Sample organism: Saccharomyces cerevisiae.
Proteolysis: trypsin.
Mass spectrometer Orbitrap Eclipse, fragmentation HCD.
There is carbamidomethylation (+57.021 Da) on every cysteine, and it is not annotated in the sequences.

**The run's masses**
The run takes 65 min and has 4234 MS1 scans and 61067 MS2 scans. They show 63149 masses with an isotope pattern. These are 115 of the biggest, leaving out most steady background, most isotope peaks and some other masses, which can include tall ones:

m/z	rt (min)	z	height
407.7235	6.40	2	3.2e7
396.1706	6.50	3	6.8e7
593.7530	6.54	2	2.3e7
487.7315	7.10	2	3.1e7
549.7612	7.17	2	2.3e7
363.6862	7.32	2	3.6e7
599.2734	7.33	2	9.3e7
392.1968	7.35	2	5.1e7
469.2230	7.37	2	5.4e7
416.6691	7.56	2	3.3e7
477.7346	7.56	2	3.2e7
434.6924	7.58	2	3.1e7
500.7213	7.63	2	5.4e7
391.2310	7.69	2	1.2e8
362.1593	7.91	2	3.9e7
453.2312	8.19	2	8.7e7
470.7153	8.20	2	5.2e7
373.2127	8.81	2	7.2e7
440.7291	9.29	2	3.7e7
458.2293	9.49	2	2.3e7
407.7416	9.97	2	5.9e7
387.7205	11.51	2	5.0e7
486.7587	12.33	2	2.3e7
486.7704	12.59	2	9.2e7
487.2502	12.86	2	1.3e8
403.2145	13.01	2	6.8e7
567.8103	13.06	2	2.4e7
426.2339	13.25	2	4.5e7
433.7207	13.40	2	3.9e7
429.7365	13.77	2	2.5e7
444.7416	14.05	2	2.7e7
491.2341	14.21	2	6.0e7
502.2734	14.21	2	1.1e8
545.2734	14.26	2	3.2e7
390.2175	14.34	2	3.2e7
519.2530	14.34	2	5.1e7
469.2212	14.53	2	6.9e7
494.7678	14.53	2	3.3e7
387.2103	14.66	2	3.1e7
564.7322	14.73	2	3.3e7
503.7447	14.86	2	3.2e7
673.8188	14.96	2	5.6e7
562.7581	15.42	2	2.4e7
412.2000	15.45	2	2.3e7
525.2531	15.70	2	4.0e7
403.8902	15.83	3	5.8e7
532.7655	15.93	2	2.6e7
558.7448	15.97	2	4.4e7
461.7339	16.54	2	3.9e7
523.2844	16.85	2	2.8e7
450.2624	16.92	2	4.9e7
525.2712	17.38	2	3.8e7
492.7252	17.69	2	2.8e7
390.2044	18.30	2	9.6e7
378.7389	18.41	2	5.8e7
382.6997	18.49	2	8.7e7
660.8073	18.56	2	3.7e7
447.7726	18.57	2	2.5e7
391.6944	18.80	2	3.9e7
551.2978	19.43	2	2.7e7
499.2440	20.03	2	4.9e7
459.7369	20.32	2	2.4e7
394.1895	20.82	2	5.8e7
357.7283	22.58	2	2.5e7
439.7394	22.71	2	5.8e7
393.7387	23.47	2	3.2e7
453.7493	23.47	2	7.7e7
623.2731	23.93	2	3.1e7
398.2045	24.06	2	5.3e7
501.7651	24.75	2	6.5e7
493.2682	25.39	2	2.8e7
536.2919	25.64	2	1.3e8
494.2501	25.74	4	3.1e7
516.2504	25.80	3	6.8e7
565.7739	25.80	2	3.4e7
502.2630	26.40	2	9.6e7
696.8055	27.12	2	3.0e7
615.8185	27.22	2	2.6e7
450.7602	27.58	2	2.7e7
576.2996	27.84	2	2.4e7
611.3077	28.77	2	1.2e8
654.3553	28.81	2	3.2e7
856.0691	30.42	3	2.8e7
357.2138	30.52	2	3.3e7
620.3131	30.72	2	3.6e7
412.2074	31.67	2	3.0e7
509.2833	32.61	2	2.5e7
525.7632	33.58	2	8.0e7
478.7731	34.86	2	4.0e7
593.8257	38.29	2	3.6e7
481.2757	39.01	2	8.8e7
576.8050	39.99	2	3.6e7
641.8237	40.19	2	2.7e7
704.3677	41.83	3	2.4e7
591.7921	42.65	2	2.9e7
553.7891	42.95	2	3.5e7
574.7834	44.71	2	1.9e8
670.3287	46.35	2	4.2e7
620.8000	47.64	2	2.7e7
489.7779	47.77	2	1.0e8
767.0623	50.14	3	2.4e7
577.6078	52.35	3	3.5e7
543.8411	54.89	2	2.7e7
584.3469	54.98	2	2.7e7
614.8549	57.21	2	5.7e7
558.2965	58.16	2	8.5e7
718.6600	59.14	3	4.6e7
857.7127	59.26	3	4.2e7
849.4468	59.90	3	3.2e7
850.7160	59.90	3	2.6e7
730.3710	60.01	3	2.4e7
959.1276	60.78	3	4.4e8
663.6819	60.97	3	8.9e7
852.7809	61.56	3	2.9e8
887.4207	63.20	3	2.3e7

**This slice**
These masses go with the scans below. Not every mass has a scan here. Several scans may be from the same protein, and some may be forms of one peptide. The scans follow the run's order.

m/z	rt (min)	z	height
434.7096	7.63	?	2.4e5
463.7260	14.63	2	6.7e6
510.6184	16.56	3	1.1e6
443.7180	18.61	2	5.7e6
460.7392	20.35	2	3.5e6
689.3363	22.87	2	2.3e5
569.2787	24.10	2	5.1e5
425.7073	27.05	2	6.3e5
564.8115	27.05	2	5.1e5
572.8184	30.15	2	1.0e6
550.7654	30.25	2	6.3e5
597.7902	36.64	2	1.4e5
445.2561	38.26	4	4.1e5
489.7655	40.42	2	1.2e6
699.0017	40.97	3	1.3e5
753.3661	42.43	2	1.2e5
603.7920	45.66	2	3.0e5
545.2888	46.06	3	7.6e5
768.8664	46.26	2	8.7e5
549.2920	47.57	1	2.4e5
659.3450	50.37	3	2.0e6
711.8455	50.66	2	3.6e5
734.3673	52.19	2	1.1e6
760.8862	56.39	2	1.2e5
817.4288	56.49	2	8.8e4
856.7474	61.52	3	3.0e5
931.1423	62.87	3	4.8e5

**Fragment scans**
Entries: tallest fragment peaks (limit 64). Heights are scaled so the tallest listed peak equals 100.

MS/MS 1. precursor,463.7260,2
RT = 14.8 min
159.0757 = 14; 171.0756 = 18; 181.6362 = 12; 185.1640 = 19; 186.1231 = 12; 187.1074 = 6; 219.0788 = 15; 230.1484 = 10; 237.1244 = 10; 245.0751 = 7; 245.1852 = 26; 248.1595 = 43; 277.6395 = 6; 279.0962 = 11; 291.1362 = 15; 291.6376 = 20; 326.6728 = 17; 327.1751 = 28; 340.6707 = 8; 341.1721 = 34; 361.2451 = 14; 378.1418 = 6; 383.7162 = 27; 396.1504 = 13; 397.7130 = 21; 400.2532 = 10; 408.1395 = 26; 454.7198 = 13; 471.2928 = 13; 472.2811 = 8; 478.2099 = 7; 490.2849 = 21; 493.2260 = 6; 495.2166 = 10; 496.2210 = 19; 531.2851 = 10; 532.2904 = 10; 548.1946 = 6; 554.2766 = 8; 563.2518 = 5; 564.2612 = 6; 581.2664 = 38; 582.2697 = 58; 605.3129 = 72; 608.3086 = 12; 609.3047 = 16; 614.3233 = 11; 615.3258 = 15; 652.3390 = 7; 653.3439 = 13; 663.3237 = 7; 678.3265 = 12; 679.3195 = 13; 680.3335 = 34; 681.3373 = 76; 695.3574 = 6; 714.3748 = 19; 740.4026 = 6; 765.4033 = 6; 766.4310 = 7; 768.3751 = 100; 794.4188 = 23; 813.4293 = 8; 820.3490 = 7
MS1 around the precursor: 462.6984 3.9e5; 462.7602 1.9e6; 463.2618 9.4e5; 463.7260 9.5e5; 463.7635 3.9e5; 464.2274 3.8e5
Peak annotations:
248.1595,y2
361.2451,y3
490.2849,y4
605.3129,y5
768.3751,y6
159.0757,b2
230.1484,y2-18
548.1946,b5-18
454.7198,precursor-18^2+
408.1395,internal YDE
Match: GTYDEITK
Assignment confidence: confident
Source protein: Metal resistance protein YCF1 (YCF1, P39109)

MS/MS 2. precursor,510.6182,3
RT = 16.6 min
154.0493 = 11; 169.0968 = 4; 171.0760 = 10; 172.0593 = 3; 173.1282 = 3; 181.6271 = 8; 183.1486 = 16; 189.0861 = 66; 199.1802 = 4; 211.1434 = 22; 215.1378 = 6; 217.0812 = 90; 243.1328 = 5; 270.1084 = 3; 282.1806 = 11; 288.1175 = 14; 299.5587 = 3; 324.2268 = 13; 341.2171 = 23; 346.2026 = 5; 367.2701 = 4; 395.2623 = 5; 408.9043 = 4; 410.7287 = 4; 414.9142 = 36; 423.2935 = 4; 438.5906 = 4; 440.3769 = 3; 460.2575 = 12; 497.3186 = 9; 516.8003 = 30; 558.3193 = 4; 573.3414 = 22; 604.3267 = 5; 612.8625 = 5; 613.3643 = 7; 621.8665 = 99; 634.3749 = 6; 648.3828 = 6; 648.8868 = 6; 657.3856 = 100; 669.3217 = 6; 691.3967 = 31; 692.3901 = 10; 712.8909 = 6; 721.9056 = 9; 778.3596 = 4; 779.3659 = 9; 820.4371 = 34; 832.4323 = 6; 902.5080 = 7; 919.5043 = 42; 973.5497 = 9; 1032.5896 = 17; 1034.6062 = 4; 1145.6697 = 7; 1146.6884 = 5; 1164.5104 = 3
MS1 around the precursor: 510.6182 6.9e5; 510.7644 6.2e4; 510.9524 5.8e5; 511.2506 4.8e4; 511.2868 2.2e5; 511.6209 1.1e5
Peak annotations:
341.2171,y3
497.3186,y4
634.3749,y5
691.3967,y6
346.2026,y6^2+
820.4371,y7
919.5043,y8
460.2575,y8^2+
1032.5896,y9
516.8003,y9^2+
1145.6697,y10
573.3414,y10^2+
621.8665,y11^2+
414.9142,y11^3+
657.3856,y12^2+
438.5906,y12^3+
721.9056,y13^2+
217.0812,b2
288.1175,b3
612.8625,y11-18^2+
648.3828,y12-18^2+
270.1084,b3-18
692.3901,b7-18
189.0861,a2
169.0968,internal AP
183.1486,internal PL-28
211.1434,internal PL
282.1806,internal APL
324.2268,internal PLI
395.2623,internal APLI
423.2935,internal PLIV
613.3643,y11-18^2+ 13C
648.8868,y12-18^2+ 13C
Match: SEAPLIVEGHRPPK
Assignment confidence: confident
Source protein: Metal resistance protein YCF1 (YCF1, P39109)

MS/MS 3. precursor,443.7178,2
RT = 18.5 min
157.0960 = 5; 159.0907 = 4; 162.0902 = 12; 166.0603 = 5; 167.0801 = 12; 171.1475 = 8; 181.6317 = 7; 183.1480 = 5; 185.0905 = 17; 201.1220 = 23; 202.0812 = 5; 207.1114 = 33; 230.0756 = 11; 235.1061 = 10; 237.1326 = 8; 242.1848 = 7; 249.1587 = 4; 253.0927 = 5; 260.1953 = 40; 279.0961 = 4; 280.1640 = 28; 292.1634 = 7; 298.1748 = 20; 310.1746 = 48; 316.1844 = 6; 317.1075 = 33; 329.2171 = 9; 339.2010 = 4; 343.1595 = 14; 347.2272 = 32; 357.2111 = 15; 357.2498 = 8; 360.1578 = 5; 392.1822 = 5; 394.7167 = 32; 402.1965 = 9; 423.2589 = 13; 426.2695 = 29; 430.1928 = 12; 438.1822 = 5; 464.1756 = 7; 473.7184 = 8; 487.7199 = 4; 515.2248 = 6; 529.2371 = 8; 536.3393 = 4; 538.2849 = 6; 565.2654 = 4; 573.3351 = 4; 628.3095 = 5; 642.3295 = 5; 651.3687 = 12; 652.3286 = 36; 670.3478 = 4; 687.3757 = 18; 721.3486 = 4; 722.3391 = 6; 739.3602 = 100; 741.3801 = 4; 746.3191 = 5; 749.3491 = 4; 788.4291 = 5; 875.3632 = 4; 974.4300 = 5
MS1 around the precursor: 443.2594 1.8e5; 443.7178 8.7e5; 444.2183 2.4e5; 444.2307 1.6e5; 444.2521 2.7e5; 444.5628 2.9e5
Peak annotations:
310.1746,y2
423.2589,y3
538.2849,y4
652.3286,y5
739.3602,y6
235.1061,b2
464.1756,b4
292.1634,y2-18
721.3486,y6-18
722.3391,y6-17
207.1114,a2
317.1075,internal SND
343.1595,internal NDI
392.1822,internal DIY
430.1928,internal SNDI
Match: FSNDIYK
Assignment confidence: confident
Source protein: Metal resistance protein YCF1 (YCF1, P39109)

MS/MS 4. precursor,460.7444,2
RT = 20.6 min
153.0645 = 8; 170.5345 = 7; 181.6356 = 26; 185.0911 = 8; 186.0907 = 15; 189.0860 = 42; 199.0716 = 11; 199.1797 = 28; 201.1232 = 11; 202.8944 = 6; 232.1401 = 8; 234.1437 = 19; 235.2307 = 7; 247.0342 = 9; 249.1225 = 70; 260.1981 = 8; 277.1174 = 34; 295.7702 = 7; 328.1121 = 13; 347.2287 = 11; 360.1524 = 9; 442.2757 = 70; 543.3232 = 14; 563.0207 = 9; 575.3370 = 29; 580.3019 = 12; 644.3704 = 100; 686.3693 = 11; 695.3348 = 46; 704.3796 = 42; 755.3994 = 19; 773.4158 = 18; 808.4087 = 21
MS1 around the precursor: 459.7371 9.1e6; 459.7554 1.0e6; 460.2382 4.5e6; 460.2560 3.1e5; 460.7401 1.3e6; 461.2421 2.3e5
Peak annotations:
232.1401,y2
442.2757,y4
543.3232,y5
644.3704,y6
773.4158,y7
277.1174,b2
755.3994,y7-18
360.1524,b3-18
249.1225,a2
Match: FETTPIGR
Assignment confidence: confident
Source protein: Metal resistance protein YCF1 (YCF1, P39109)

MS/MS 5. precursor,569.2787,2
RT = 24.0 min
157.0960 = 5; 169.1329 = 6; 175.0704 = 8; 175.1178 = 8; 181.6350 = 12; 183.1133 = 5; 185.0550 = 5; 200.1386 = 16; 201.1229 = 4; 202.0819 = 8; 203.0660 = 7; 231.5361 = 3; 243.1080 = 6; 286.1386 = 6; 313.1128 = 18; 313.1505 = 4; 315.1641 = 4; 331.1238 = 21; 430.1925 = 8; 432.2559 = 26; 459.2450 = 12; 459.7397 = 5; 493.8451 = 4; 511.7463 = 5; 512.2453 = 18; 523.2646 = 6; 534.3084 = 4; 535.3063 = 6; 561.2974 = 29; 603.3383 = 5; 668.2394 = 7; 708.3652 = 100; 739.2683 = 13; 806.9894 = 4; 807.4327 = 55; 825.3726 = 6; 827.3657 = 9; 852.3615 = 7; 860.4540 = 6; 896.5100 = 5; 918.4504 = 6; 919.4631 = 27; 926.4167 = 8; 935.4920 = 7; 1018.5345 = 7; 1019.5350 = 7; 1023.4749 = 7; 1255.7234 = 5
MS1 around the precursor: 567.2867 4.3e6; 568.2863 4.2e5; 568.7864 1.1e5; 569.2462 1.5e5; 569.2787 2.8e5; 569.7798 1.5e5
Peak annotations:
175.1178,y1
432.2559,y4
561.2974,y5
708.3652,y6
807.4327,y7
935.4920,y8
203.0660,b2
331.1238,b3
430.1925,b4
459.2450,y8-18^2+
459.7397,y8-17^2+
185.0550,b2-18
313.1128,b3-18
175.0704,a2
183.1133,internal TV-18
201.1229,internal TV
315.1641,internal SQV
Match: DSQVFEGTVR
Assignment confidence: confident
Source protein: Metal resistance protein YCF1 (YCF1, P39109)

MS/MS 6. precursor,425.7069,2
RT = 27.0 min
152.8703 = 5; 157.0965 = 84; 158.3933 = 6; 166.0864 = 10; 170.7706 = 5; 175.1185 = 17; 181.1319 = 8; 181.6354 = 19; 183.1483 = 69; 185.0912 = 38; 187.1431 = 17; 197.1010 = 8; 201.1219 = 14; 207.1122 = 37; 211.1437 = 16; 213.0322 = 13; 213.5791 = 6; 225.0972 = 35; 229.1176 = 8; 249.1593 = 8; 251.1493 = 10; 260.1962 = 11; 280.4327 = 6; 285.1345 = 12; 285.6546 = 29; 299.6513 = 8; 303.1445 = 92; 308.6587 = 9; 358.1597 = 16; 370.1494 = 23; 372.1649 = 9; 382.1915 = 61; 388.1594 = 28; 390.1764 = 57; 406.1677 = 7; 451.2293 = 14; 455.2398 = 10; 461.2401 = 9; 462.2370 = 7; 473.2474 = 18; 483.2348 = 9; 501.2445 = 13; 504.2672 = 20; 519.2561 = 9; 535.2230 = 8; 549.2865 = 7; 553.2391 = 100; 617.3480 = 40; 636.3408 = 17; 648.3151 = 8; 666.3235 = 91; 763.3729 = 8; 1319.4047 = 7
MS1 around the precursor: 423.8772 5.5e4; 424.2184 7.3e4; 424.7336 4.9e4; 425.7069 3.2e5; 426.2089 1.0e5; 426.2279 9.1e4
Peak annotations:
166.0864,y1
303.1445,y2
390.1764,y3
553.2391,y4
666.3235,y5
763.3729,y6
382.1915,y6^2+
185.0912,b2
461.2401,b4
285.1345,y2-18
372.1649,y3-18
648.3151,y5-18
157.0965,a2
183.1483,internal PI-28
197.1010,internal SH-28
211.1437,internal PI
225.0972,internal SH
370.1494,internal YSH-18
388.1594,internal YSH
501.2445,internal IYSH
Match: SPIYSHF
Assignment confidence: confident
Source protein: Metal resistance protein YCF1 (YCF1, P39109)

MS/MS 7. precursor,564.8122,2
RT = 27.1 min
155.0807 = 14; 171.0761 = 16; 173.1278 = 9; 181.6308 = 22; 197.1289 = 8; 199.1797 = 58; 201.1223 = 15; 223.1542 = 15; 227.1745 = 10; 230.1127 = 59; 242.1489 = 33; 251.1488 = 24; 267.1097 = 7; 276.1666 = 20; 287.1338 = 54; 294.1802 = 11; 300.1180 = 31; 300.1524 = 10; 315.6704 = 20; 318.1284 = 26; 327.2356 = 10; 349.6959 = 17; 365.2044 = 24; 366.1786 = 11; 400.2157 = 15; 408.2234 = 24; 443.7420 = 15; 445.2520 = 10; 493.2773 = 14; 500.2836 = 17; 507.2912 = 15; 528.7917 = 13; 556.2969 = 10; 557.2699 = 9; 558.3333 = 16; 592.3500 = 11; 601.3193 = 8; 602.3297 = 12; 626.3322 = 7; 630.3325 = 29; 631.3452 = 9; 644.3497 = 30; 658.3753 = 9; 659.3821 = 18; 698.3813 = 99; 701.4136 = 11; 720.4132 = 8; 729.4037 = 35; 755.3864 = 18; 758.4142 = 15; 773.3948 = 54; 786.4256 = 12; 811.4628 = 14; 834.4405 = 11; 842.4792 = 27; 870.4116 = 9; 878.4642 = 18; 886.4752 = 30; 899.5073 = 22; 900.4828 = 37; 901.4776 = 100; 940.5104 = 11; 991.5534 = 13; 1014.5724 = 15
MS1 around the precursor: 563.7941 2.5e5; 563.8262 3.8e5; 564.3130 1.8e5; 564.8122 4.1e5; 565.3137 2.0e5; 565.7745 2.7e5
Peak annotations:
230.1127,y2
287.1338,y3
400.2157,y4
878.4642,y8
991.5534,y9
251.1488,b2
493.2773,b4
630.3325,b5
315.6704,b5^2+
729.4037,b6
365.2044,b6^2+
842.4792,b7
899.5073,b8
223.1542,a2
556.2969,precursor-17^2+
366.1786,internal EHV
Match: HLIEHVLGPN
Assignment confidence: fairly confident
Source protein: Metal resistance protein YCF1 (YCF1, P39109)

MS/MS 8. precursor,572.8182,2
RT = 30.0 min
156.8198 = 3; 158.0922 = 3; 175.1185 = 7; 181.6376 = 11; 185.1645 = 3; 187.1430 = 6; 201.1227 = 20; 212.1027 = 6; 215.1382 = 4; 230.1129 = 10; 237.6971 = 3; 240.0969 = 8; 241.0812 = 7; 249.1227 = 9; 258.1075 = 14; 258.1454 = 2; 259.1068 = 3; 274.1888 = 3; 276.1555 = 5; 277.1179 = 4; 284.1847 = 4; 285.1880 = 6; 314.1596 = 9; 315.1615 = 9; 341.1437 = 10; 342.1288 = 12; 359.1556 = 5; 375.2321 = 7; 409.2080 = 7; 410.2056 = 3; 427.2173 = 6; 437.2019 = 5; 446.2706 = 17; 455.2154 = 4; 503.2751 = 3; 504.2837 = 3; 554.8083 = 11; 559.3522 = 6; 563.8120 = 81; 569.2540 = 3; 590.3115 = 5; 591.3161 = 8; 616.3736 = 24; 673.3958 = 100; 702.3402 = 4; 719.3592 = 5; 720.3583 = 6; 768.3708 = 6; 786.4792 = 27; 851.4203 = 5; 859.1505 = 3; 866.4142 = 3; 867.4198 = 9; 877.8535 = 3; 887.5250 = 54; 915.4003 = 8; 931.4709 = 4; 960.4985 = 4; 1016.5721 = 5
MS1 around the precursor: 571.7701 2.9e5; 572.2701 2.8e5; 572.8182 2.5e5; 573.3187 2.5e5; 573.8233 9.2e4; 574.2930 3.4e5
Peak annotations:
175.1185,y1
274.1888,y2
375.2321,y3
446.2706,y4
559.3522,y5
616.3736,y6
673.3958,y7
786.4792,y8
887.5250,y9
1016.5721,y10
258.1075,b2
359.1556,b3
158.0922,y1-17
240.0969,b2-18
241.0812,b2-17
341.1437,b3-18
342.1288,b3-17
455.2154,b4-17
569.2540,b6-17
230.1129,a2
563.8120,precursor-18^2+
187.1430,internal TL-28
201.1227,internal TV
215.1382,internal TL
Match: QETLGGLATVR
Assignment confidence: confident
Source protein: Metal resistance protein YCF1 (YCF1, P39109)

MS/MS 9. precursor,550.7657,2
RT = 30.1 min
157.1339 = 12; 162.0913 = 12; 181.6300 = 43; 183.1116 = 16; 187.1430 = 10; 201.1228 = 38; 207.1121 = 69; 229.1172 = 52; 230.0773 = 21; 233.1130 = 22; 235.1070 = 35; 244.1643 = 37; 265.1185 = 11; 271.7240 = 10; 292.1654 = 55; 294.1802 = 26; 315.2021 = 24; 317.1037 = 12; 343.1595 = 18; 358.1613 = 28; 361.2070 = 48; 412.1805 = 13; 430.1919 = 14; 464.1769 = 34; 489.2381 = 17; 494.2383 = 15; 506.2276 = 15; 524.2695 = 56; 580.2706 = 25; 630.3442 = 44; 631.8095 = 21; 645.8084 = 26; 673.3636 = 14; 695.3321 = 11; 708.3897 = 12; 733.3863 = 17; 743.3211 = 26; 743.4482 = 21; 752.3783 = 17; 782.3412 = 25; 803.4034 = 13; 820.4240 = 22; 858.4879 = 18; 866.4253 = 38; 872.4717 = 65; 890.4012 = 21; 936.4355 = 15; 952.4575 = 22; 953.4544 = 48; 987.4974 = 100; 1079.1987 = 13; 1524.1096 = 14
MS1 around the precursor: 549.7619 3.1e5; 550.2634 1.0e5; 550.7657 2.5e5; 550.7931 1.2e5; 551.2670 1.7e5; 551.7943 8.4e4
Relative to scan 3, the neutral mass is about 214.10 Da heavier. The peaks in common include that scan's b2 and b4. Shifted by that mass: scan 3's y2 to 524.2695 (y4 here), y4 to 752.3783 (y6 here), y5 to 866.4253 (y7 here), y6 to 953.4544 (y8 here).
Peak annotations:
233.1130,y2
361.2070,y3
524.2695,y4
752.3783,y6
866.4253,y7
953.4544,y8
235.1070,b2
464.1769,b4
936.4355,y8-17
207.1121,a2
343.1595,internal NDI
430.1919,internal SNDI
Match: FSNDIYKVD
Assignment confidence: confident
Source protein: Metal resistance protein YCF1 (YCF1, P39109)

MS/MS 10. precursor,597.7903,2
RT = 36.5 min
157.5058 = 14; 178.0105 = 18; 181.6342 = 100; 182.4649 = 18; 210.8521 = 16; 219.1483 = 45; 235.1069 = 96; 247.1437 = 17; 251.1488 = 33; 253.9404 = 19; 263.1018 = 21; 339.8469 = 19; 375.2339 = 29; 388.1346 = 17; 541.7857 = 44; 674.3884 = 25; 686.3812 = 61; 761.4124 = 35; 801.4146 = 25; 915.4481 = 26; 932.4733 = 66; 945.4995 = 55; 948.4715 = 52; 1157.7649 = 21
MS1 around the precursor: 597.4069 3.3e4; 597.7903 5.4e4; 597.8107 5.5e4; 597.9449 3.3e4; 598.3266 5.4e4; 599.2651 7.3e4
Peak annotations:
375.2339,y3
761.4124,y7
932.4733,y9
263.1018,b2
915.4481,y9-17
235.1069,a2
Match: DFGNSDAISLR
Assignment confidence: fairly confident
Source protein: Metal resistance protein YCF1 (YCF1, P39109)

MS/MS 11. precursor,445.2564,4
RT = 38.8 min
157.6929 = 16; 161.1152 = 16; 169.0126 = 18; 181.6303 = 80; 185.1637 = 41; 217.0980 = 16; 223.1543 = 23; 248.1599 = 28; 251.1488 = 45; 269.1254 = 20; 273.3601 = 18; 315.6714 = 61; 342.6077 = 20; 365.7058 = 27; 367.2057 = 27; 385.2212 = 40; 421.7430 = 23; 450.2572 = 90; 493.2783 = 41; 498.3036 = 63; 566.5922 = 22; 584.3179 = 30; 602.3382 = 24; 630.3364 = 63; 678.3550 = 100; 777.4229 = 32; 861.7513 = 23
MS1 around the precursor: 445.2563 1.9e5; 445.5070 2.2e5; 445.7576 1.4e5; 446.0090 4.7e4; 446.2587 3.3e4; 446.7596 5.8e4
Against scan 7, the neutral mass is about 649.39 Da heavier. Shared peaks include that scan's b2, b4, b5 and b5^2+.
Peak annotations:
248.1599,y2
385.2212,y3
498.3036,y4
251.1488,b2
493.2783,b4
630.3364,b5
315.6714,b5^2+
421.7430,b7^2+
450.2572,b8^2+
584.3179,b11^2+
367.2057,y3-18
223.1543,a2
602.3382,a5
269.1254,internal GPN
Match: HLIEHVLGPNGLLHTK
Assignment confidence: confident
Source protein: Metal resistance protein YCF1 (YCF1, P39109)

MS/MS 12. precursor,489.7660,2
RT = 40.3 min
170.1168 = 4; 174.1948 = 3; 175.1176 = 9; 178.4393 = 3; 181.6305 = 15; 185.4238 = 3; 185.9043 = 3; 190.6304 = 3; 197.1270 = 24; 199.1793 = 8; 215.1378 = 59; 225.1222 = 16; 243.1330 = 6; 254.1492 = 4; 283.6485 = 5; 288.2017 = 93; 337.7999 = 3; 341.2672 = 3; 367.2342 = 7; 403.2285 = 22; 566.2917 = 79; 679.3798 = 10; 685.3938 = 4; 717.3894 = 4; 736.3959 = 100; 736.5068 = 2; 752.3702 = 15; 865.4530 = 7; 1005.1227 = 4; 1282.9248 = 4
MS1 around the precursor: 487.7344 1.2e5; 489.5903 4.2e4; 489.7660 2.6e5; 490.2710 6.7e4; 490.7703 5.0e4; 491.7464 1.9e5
Peak annotations:
175.1176,y1
288.2017,y2
403.2285,y3
566.2917,y4
283.6485,y4^2+
679.3798,y5
736.3959,y6
243.1330,b2
225.1222,b2-18
215.1378,a2
Match: EIGLYDLR
Assignment confidence: confident
Source protein: Metal resistance protein YCF1 (YCF1, P39109)

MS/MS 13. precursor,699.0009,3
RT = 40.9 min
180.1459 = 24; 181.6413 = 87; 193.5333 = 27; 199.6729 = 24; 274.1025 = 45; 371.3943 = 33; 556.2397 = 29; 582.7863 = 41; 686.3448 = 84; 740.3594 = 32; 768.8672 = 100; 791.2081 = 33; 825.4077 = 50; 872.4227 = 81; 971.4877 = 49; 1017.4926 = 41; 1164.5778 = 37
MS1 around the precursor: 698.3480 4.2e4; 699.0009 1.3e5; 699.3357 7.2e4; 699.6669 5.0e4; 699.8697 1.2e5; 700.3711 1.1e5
Peak annotations:
1017.4926,y9
1164.5778,y10
582.7863,y10^2+
740.3594,y13^2+
768.8672,y14^2+
825.4077,y15^2+
274.1025,b3
Match: ASDATLGSIDFGDDENIAKR
Assignment confidence: fairly confident
Source protein: Metal resistance protein YCF1 (YCF1, P39109)

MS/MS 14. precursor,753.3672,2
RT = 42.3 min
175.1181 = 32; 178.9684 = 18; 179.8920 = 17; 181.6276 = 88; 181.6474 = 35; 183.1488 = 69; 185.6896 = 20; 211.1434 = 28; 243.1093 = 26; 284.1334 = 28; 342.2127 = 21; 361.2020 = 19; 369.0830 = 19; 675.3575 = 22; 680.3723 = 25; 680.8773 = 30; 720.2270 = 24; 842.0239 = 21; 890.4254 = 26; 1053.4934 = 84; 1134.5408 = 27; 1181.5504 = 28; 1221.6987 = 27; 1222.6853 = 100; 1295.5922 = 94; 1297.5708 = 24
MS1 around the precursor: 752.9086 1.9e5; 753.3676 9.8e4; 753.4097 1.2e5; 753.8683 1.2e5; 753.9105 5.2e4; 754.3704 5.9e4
Peak annotations:
175.1181,y1
890.4254,y7
1053.4934,y8
1181.5504,y9
1295.5922,y10
211.1434,b2
183.1488,a2
Match: PINQYTDEAIWR
Assignment confidence: fairly confident
Source protein: Metal resistance protein YCF1 (YCF1, P39109)

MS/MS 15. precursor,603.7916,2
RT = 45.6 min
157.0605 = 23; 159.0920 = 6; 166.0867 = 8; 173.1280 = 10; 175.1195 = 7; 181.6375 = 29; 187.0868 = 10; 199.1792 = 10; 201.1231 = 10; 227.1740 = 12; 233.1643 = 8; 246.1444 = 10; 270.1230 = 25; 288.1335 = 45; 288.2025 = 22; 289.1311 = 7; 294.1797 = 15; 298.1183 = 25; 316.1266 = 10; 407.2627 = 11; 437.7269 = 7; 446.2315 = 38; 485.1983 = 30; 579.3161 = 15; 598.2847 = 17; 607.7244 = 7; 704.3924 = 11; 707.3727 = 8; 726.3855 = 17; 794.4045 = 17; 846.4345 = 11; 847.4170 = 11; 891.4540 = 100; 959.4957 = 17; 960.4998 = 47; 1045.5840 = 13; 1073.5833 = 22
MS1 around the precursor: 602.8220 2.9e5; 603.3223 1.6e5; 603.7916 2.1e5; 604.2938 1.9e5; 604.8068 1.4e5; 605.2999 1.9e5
Peak annotations:
166.0867,y1
294.1797,y2
407.2627,y3
579.3161,y5
707.3727,y6
794.4045,y7
891.4540,y8
446.2315,y8^2+
316.1266,b2
437.7269,y8-17^2+
298.1183,b2-18
288.1335,a2
485.1983,internal PSQGD
598.2847,internal PSQGDI
159.0920,immonium W
Match: EWPSQGDIKF
Assignment confidence: confident
Source protein: Metal resistance protein YCF1 (YCF1, P39109)

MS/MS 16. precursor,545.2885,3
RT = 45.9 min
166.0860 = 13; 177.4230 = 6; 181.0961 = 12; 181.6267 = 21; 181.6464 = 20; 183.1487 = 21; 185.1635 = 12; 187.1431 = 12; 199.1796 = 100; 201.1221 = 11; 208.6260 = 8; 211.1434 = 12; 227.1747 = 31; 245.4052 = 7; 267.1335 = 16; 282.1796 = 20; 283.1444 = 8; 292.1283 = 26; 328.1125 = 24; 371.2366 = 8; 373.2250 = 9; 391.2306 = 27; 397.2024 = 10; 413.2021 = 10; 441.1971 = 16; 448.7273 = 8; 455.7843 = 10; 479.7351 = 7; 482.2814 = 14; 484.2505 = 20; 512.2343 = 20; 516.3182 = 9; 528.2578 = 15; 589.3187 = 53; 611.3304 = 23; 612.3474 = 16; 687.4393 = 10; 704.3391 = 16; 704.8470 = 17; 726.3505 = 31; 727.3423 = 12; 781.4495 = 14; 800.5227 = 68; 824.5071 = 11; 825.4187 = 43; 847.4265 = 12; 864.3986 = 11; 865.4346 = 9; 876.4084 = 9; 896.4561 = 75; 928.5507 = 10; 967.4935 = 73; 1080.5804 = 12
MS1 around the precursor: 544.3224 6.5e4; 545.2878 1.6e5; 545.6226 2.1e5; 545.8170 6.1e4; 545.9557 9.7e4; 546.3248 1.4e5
Peak annotations:
482.2814,y4
611.3304,y5
726.3505,y6
825.4187,y7
896.4561,y8
448.7273,y8^2+
967.4935,y9
484.2505,y9^2+
1080.5804,y10
589.3187,y11^2+
704.3391,y13^2+
227.1747,b2
199.1796,a2
183.1487,internal PL-28
211.1434,internal PL
282.1796,internal PLA
328.1125,internal DDP
441.1971,internal LDDP
704.8470,y13^2+ 13C
Match: LLDDPLAAVDEHVAR
Assignment confidence: confident
Source protein: Metal resistance protein YCF1 (YCF1, P39109)

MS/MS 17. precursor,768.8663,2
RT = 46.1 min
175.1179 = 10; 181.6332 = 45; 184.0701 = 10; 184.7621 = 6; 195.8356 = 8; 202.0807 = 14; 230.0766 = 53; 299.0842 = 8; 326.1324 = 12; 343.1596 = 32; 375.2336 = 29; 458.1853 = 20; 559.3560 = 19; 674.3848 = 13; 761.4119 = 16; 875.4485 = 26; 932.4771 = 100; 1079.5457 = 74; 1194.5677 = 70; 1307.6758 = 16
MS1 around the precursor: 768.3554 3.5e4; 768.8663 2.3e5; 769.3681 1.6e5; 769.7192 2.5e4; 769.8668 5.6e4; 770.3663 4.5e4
Compared with scan 10, the neutral mass is about 342.15 Da heavier. Recurring here: scan 10's y3, y7 and y9.
Peak annotations:
175.1179,y1
375.2336,y3
559.3560,y5
674.3848,y6
761.4119,y7
875.4485,y8
932.4771,y9
1079.5457,y10
1194.5677,y11
230.0766,b2
343.1596,b3
458.1853,b4
326.1324,b3-17
202.0807,a2
Match: NDLDFGNSDAISLR
Assignment confidence: confident
Source protein: Metal resistance protein YCF1 (YCF1, P39109)

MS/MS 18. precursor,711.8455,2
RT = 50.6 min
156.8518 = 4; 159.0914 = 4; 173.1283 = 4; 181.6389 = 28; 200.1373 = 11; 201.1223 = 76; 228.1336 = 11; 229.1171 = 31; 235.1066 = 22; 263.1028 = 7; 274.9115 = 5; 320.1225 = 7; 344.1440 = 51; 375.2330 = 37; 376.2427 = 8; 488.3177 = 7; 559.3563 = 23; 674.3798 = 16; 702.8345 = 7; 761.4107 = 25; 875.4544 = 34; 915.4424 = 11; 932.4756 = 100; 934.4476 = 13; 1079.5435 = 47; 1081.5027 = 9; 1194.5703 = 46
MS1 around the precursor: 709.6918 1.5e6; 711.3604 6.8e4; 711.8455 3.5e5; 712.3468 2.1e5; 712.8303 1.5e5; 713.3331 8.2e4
Against scan 17, the neutral mass is about 114.04 Da lighter. Recurring here: that scan's y3, y5, y6, y7, y8, y9, y10 and y11. Moved by the same mass: scan 17's b3 to 229.1171 (b2 here), b4 to 344.1440 (b3 here).
Peak annotations:
375.2330,y3
488.3177,y4
559.3563,y5
674.3798,y6
761.4107,y7
875.4544,y8
932.4756,y9
1079.5435,y10
1194.5703,y11
229.1171,b2
344.1440,b3
915.4424,y9-17
201.1223,a2
702.8345,precursor-18^2+
235.1066,internal DF-28
263.1028,internal DF
320.1225,internal DFG
Match: DLDFGNSDAISLR
Assignment confidence: confident
Source protein: Metal resistance protein YCF1 (YCF1, P39109)

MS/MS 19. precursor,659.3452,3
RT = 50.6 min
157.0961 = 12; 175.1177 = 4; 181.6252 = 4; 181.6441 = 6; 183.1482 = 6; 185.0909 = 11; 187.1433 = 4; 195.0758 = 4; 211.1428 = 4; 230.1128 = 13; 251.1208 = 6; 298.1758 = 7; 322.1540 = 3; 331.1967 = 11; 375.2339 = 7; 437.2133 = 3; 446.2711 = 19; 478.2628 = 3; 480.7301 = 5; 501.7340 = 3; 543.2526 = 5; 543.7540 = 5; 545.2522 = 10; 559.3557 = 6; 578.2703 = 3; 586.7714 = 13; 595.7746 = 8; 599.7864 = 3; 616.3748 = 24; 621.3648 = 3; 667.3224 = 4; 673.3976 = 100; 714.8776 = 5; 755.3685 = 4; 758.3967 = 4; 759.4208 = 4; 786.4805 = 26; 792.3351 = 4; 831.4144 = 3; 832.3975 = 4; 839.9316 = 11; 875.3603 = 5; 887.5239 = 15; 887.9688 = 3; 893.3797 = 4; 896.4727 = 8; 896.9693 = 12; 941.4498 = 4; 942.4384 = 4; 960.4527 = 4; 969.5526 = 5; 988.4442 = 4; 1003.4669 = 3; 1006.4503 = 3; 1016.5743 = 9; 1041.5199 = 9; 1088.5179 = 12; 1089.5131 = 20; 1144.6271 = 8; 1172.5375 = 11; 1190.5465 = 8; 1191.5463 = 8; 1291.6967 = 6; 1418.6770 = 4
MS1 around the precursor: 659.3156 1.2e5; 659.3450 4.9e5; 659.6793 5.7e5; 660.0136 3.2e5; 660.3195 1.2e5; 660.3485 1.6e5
Against scan 8, this peptide measures about 831.39 Da heavier. The peaks in common include that scan's y3, y4, y5, y6, y7, y8, y9 and y10. Moved by the same mass: scan 8's b3 to 1190.5465 (b10 here).
Peak annotations:
175.1177,y1
375.2339,y3
446.2711,y4
559.3557,y5
616.3748,y6
673.3976,y7
786.4805,y8
887.5239,y9
1016.5743,y10
1144.6271,y11
1291.6967,y12
714.8776,y13^2+
758.3967,y14^2+
839.9316,y15^2+
896.4727,y16^2+
185.0909,b2
298.1758,b3
832.3975,b7
960.4527,b8
480.7301,b8^2+
545.2522,b9^2+
1190.5465,b10
595.7746,b10^2+
831.4144,y15-17^2+
667.3224,b6-18
942.4384,b8-18
1172.5375,b10-18
586.7714,b10-18^2+
157.0961,a2
183.1482,internal PI-28
211.1428,internal PI
896.9693,y16^2+ 13C
1191.5463,b10 13C
Match: SPIYSHFQETLGGLATVR
Assignment confidence: confident
Source protein: Metal resistance protein YCF1 (YCF1, P39109)

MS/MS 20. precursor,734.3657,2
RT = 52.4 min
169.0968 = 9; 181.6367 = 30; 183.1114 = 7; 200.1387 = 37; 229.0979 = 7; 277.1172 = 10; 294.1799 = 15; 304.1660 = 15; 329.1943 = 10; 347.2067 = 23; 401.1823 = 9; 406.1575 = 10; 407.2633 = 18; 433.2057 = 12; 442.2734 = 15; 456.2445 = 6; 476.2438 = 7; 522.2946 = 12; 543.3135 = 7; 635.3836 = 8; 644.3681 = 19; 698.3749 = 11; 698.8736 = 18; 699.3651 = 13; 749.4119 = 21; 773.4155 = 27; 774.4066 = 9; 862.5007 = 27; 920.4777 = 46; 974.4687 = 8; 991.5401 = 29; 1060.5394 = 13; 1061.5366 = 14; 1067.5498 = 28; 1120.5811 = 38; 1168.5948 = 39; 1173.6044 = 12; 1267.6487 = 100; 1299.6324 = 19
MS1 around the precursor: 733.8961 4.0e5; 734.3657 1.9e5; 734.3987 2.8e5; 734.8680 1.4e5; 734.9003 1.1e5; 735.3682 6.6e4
Against scan 4, this peptide measures about 547.24 Da heavier. The peaks in common include that scan's y4, y6 and y7.
Peak annotations:
442.2734,y4
644.3681,y6
773.4155,y7
920.4777,y8
1067.5498,y9
1168.5948,y10
1299.6324,y11
169.0968,b2
401.1823,b4
Match: APMTFFETTPIGR
Assignment confidence: confident
Source protein: Metal resistance protein YCF1 (YCF1, P39109)

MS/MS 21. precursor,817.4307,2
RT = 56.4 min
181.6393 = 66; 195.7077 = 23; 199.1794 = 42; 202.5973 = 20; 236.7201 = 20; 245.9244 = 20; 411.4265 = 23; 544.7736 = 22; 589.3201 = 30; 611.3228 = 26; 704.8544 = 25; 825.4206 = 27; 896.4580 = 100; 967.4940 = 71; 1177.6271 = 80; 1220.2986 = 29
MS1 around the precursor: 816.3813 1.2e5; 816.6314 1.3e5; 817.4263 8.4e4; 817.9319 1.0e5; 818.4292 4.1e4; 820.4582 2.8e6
Same neutral mass as scan 16, at another charge, but 10 min later. The peaks in common include scan 16's y5, y7, y8, y9 and y11^2+.
Peak annotations:
611.3228,y5
825.4206,y7
896.4580,y8
967.4940,y9
1177.6271,y11
589.3201,y11^2+
199.1794,a2
Match: LLDDPLAAVDEHVAR
Assignment confidence: fairly confident
Source protein: Metal resistance protein YCF1 (YCF1, P39109)

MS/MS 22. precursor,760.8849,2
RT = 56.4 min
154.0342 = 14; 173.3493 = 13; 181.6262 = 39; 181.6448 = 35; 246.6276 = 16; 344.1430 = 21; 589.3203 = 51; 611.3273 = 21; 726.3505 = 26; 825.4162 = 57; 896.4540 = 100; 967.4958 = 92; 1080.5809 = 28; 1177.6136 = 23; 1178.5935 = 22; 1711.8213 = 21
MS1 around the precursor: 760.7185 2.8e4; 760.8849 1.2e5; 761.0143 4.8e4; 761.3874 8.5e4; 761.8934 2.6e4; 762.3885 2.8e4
Against scan 16, this peptide measures about 113.09 Da lighter. Recurring here: scan 16's y5, y6, y7, y8, y9, y10 and y11^2+.
Peak annotations:
611.3273,y5
726.3505,y6
825.4162,y7
896.4540,y8
967.4958,y9
1080.5809,y10
1177.6136,y11
589.3203,y11^2+
344.1430,b3
Match: LDDPLAAVDEHVAR
Assignment confidence: confident
Source protein: Metal resistance protein YCF1 (YCF1, P39109)

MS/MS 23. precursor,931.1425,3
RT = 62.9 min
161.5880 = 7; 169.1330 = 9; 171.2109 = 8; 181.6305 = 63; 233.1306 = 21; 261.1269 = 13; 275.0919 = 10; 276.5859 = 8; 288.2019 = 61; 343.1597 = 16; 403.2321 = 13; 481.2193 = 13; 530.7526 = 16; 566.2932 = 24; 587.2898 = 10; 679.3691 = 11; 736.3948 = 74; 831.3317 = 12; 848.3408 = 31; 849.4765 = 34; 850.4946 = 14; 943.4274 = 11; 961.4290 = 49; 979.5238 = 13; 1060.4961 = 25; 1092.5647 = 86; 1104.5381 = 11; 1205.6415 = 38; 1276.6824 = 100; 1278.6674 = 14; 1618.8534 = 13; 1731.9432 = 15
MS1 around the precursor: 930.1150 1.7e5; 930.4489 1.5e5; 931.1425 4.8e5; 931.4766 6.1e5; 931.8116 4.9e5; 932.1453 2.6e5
Relative to scan 12, this peptide measures about 1812.89 Da heavier. Shared peaks include that scan's y2, y3, y4, y5 and y6.
Peak annotations:
288.2019,y2
403.2321,y3
566.2932,y4
679.3691,y5
736.3948,y6
849.4765,y7
1092.5647,y9
1205.6415,y10
1276.6824,y11
1618.8534,y14
1731.9432,y15
261.1269,b2
848.3408,b8
961.4290,b9
1060.4961,b10
831.3317,b8-17
943.4274,b9-18
233.1306,a2
343.1597,internal IDN
Match: M[Oxidation]IEASEGNIVIDNIAINEIGLYDLR
Assignment confidence: confident
Source protein: Metal resistance protein YCF1 (YCF1, P39109)

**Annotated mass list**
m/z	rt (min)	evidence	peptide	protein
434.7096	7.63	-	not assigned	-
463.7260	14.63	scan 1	GTYDEITK	YCF1
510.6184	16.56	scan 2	SEAPLIVEGHRPPK	YCF1
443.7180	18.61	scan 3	FSNDIYK	YCF1
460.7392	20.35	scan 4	FETTPIGR	YCF1
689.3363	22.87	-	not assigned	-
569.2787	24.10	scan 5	DSQVFEGTVR	YCF1
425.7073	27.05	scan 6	SPIYSHF	YCF1
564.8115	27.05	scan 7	HLIEHVLGPN	YCF1
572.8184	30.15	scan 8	QETLGGLATVR	YCF1
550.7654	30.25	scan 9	FSNDIYKVD	YCF1
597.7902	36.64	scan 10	DFGNSDAISLR	YCF1
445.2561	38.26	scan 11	HLIEHVLGPNGLLHTK	YCF1
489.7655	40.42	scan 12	EIGLYDLR	YCF1
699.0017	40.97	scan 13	ASDATLGSIDFGDDENIAKR	YCF1
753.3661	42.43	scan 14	PINQYTDEAIWR	YCF1
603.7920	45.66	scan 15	EWPSQGDIKF	YCF1
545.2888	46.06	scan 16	LLDDPLAAVDEHVAR	YCF1
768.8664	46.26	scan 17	NDLDFGNSDAISLR	YCF1
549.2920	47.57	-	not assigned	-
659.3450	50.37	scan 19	SPIYSHFQETLGGLATVR	YCF1
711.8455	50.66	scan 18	DLDFGNSDAISLR	YCF1
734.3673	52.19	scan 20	APMTFFETTPIGR	YCF1
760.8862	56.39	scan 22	LDDPLAAVDEHVAR	YCF1
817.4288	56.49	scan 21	LLDDPLAAVDEHVAR	YCF1
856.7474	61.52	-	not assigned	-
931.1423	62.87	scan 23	M[Oxidation]IEASEGNIVIDNIAINEIGLYDLR	YCF1

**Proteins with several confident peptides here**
- Scans 1, 2, 3, 4, 5, 6, 7, 8, 9, 10, 11, 12, 13, 14, 15, 16, 17, 18, 19, 20, 21, 22 and 23: 22 peptides of Metal resistance protein YCF1 (YCF1, P39109). These scans cover residues 775-805, 835-842, 892-905, 907-926, 1036-1048, 1053-1061, 1126-1143, 1251-1274, 1322-1346, 1355-1364 and 1369-1380 of its 1515 residues.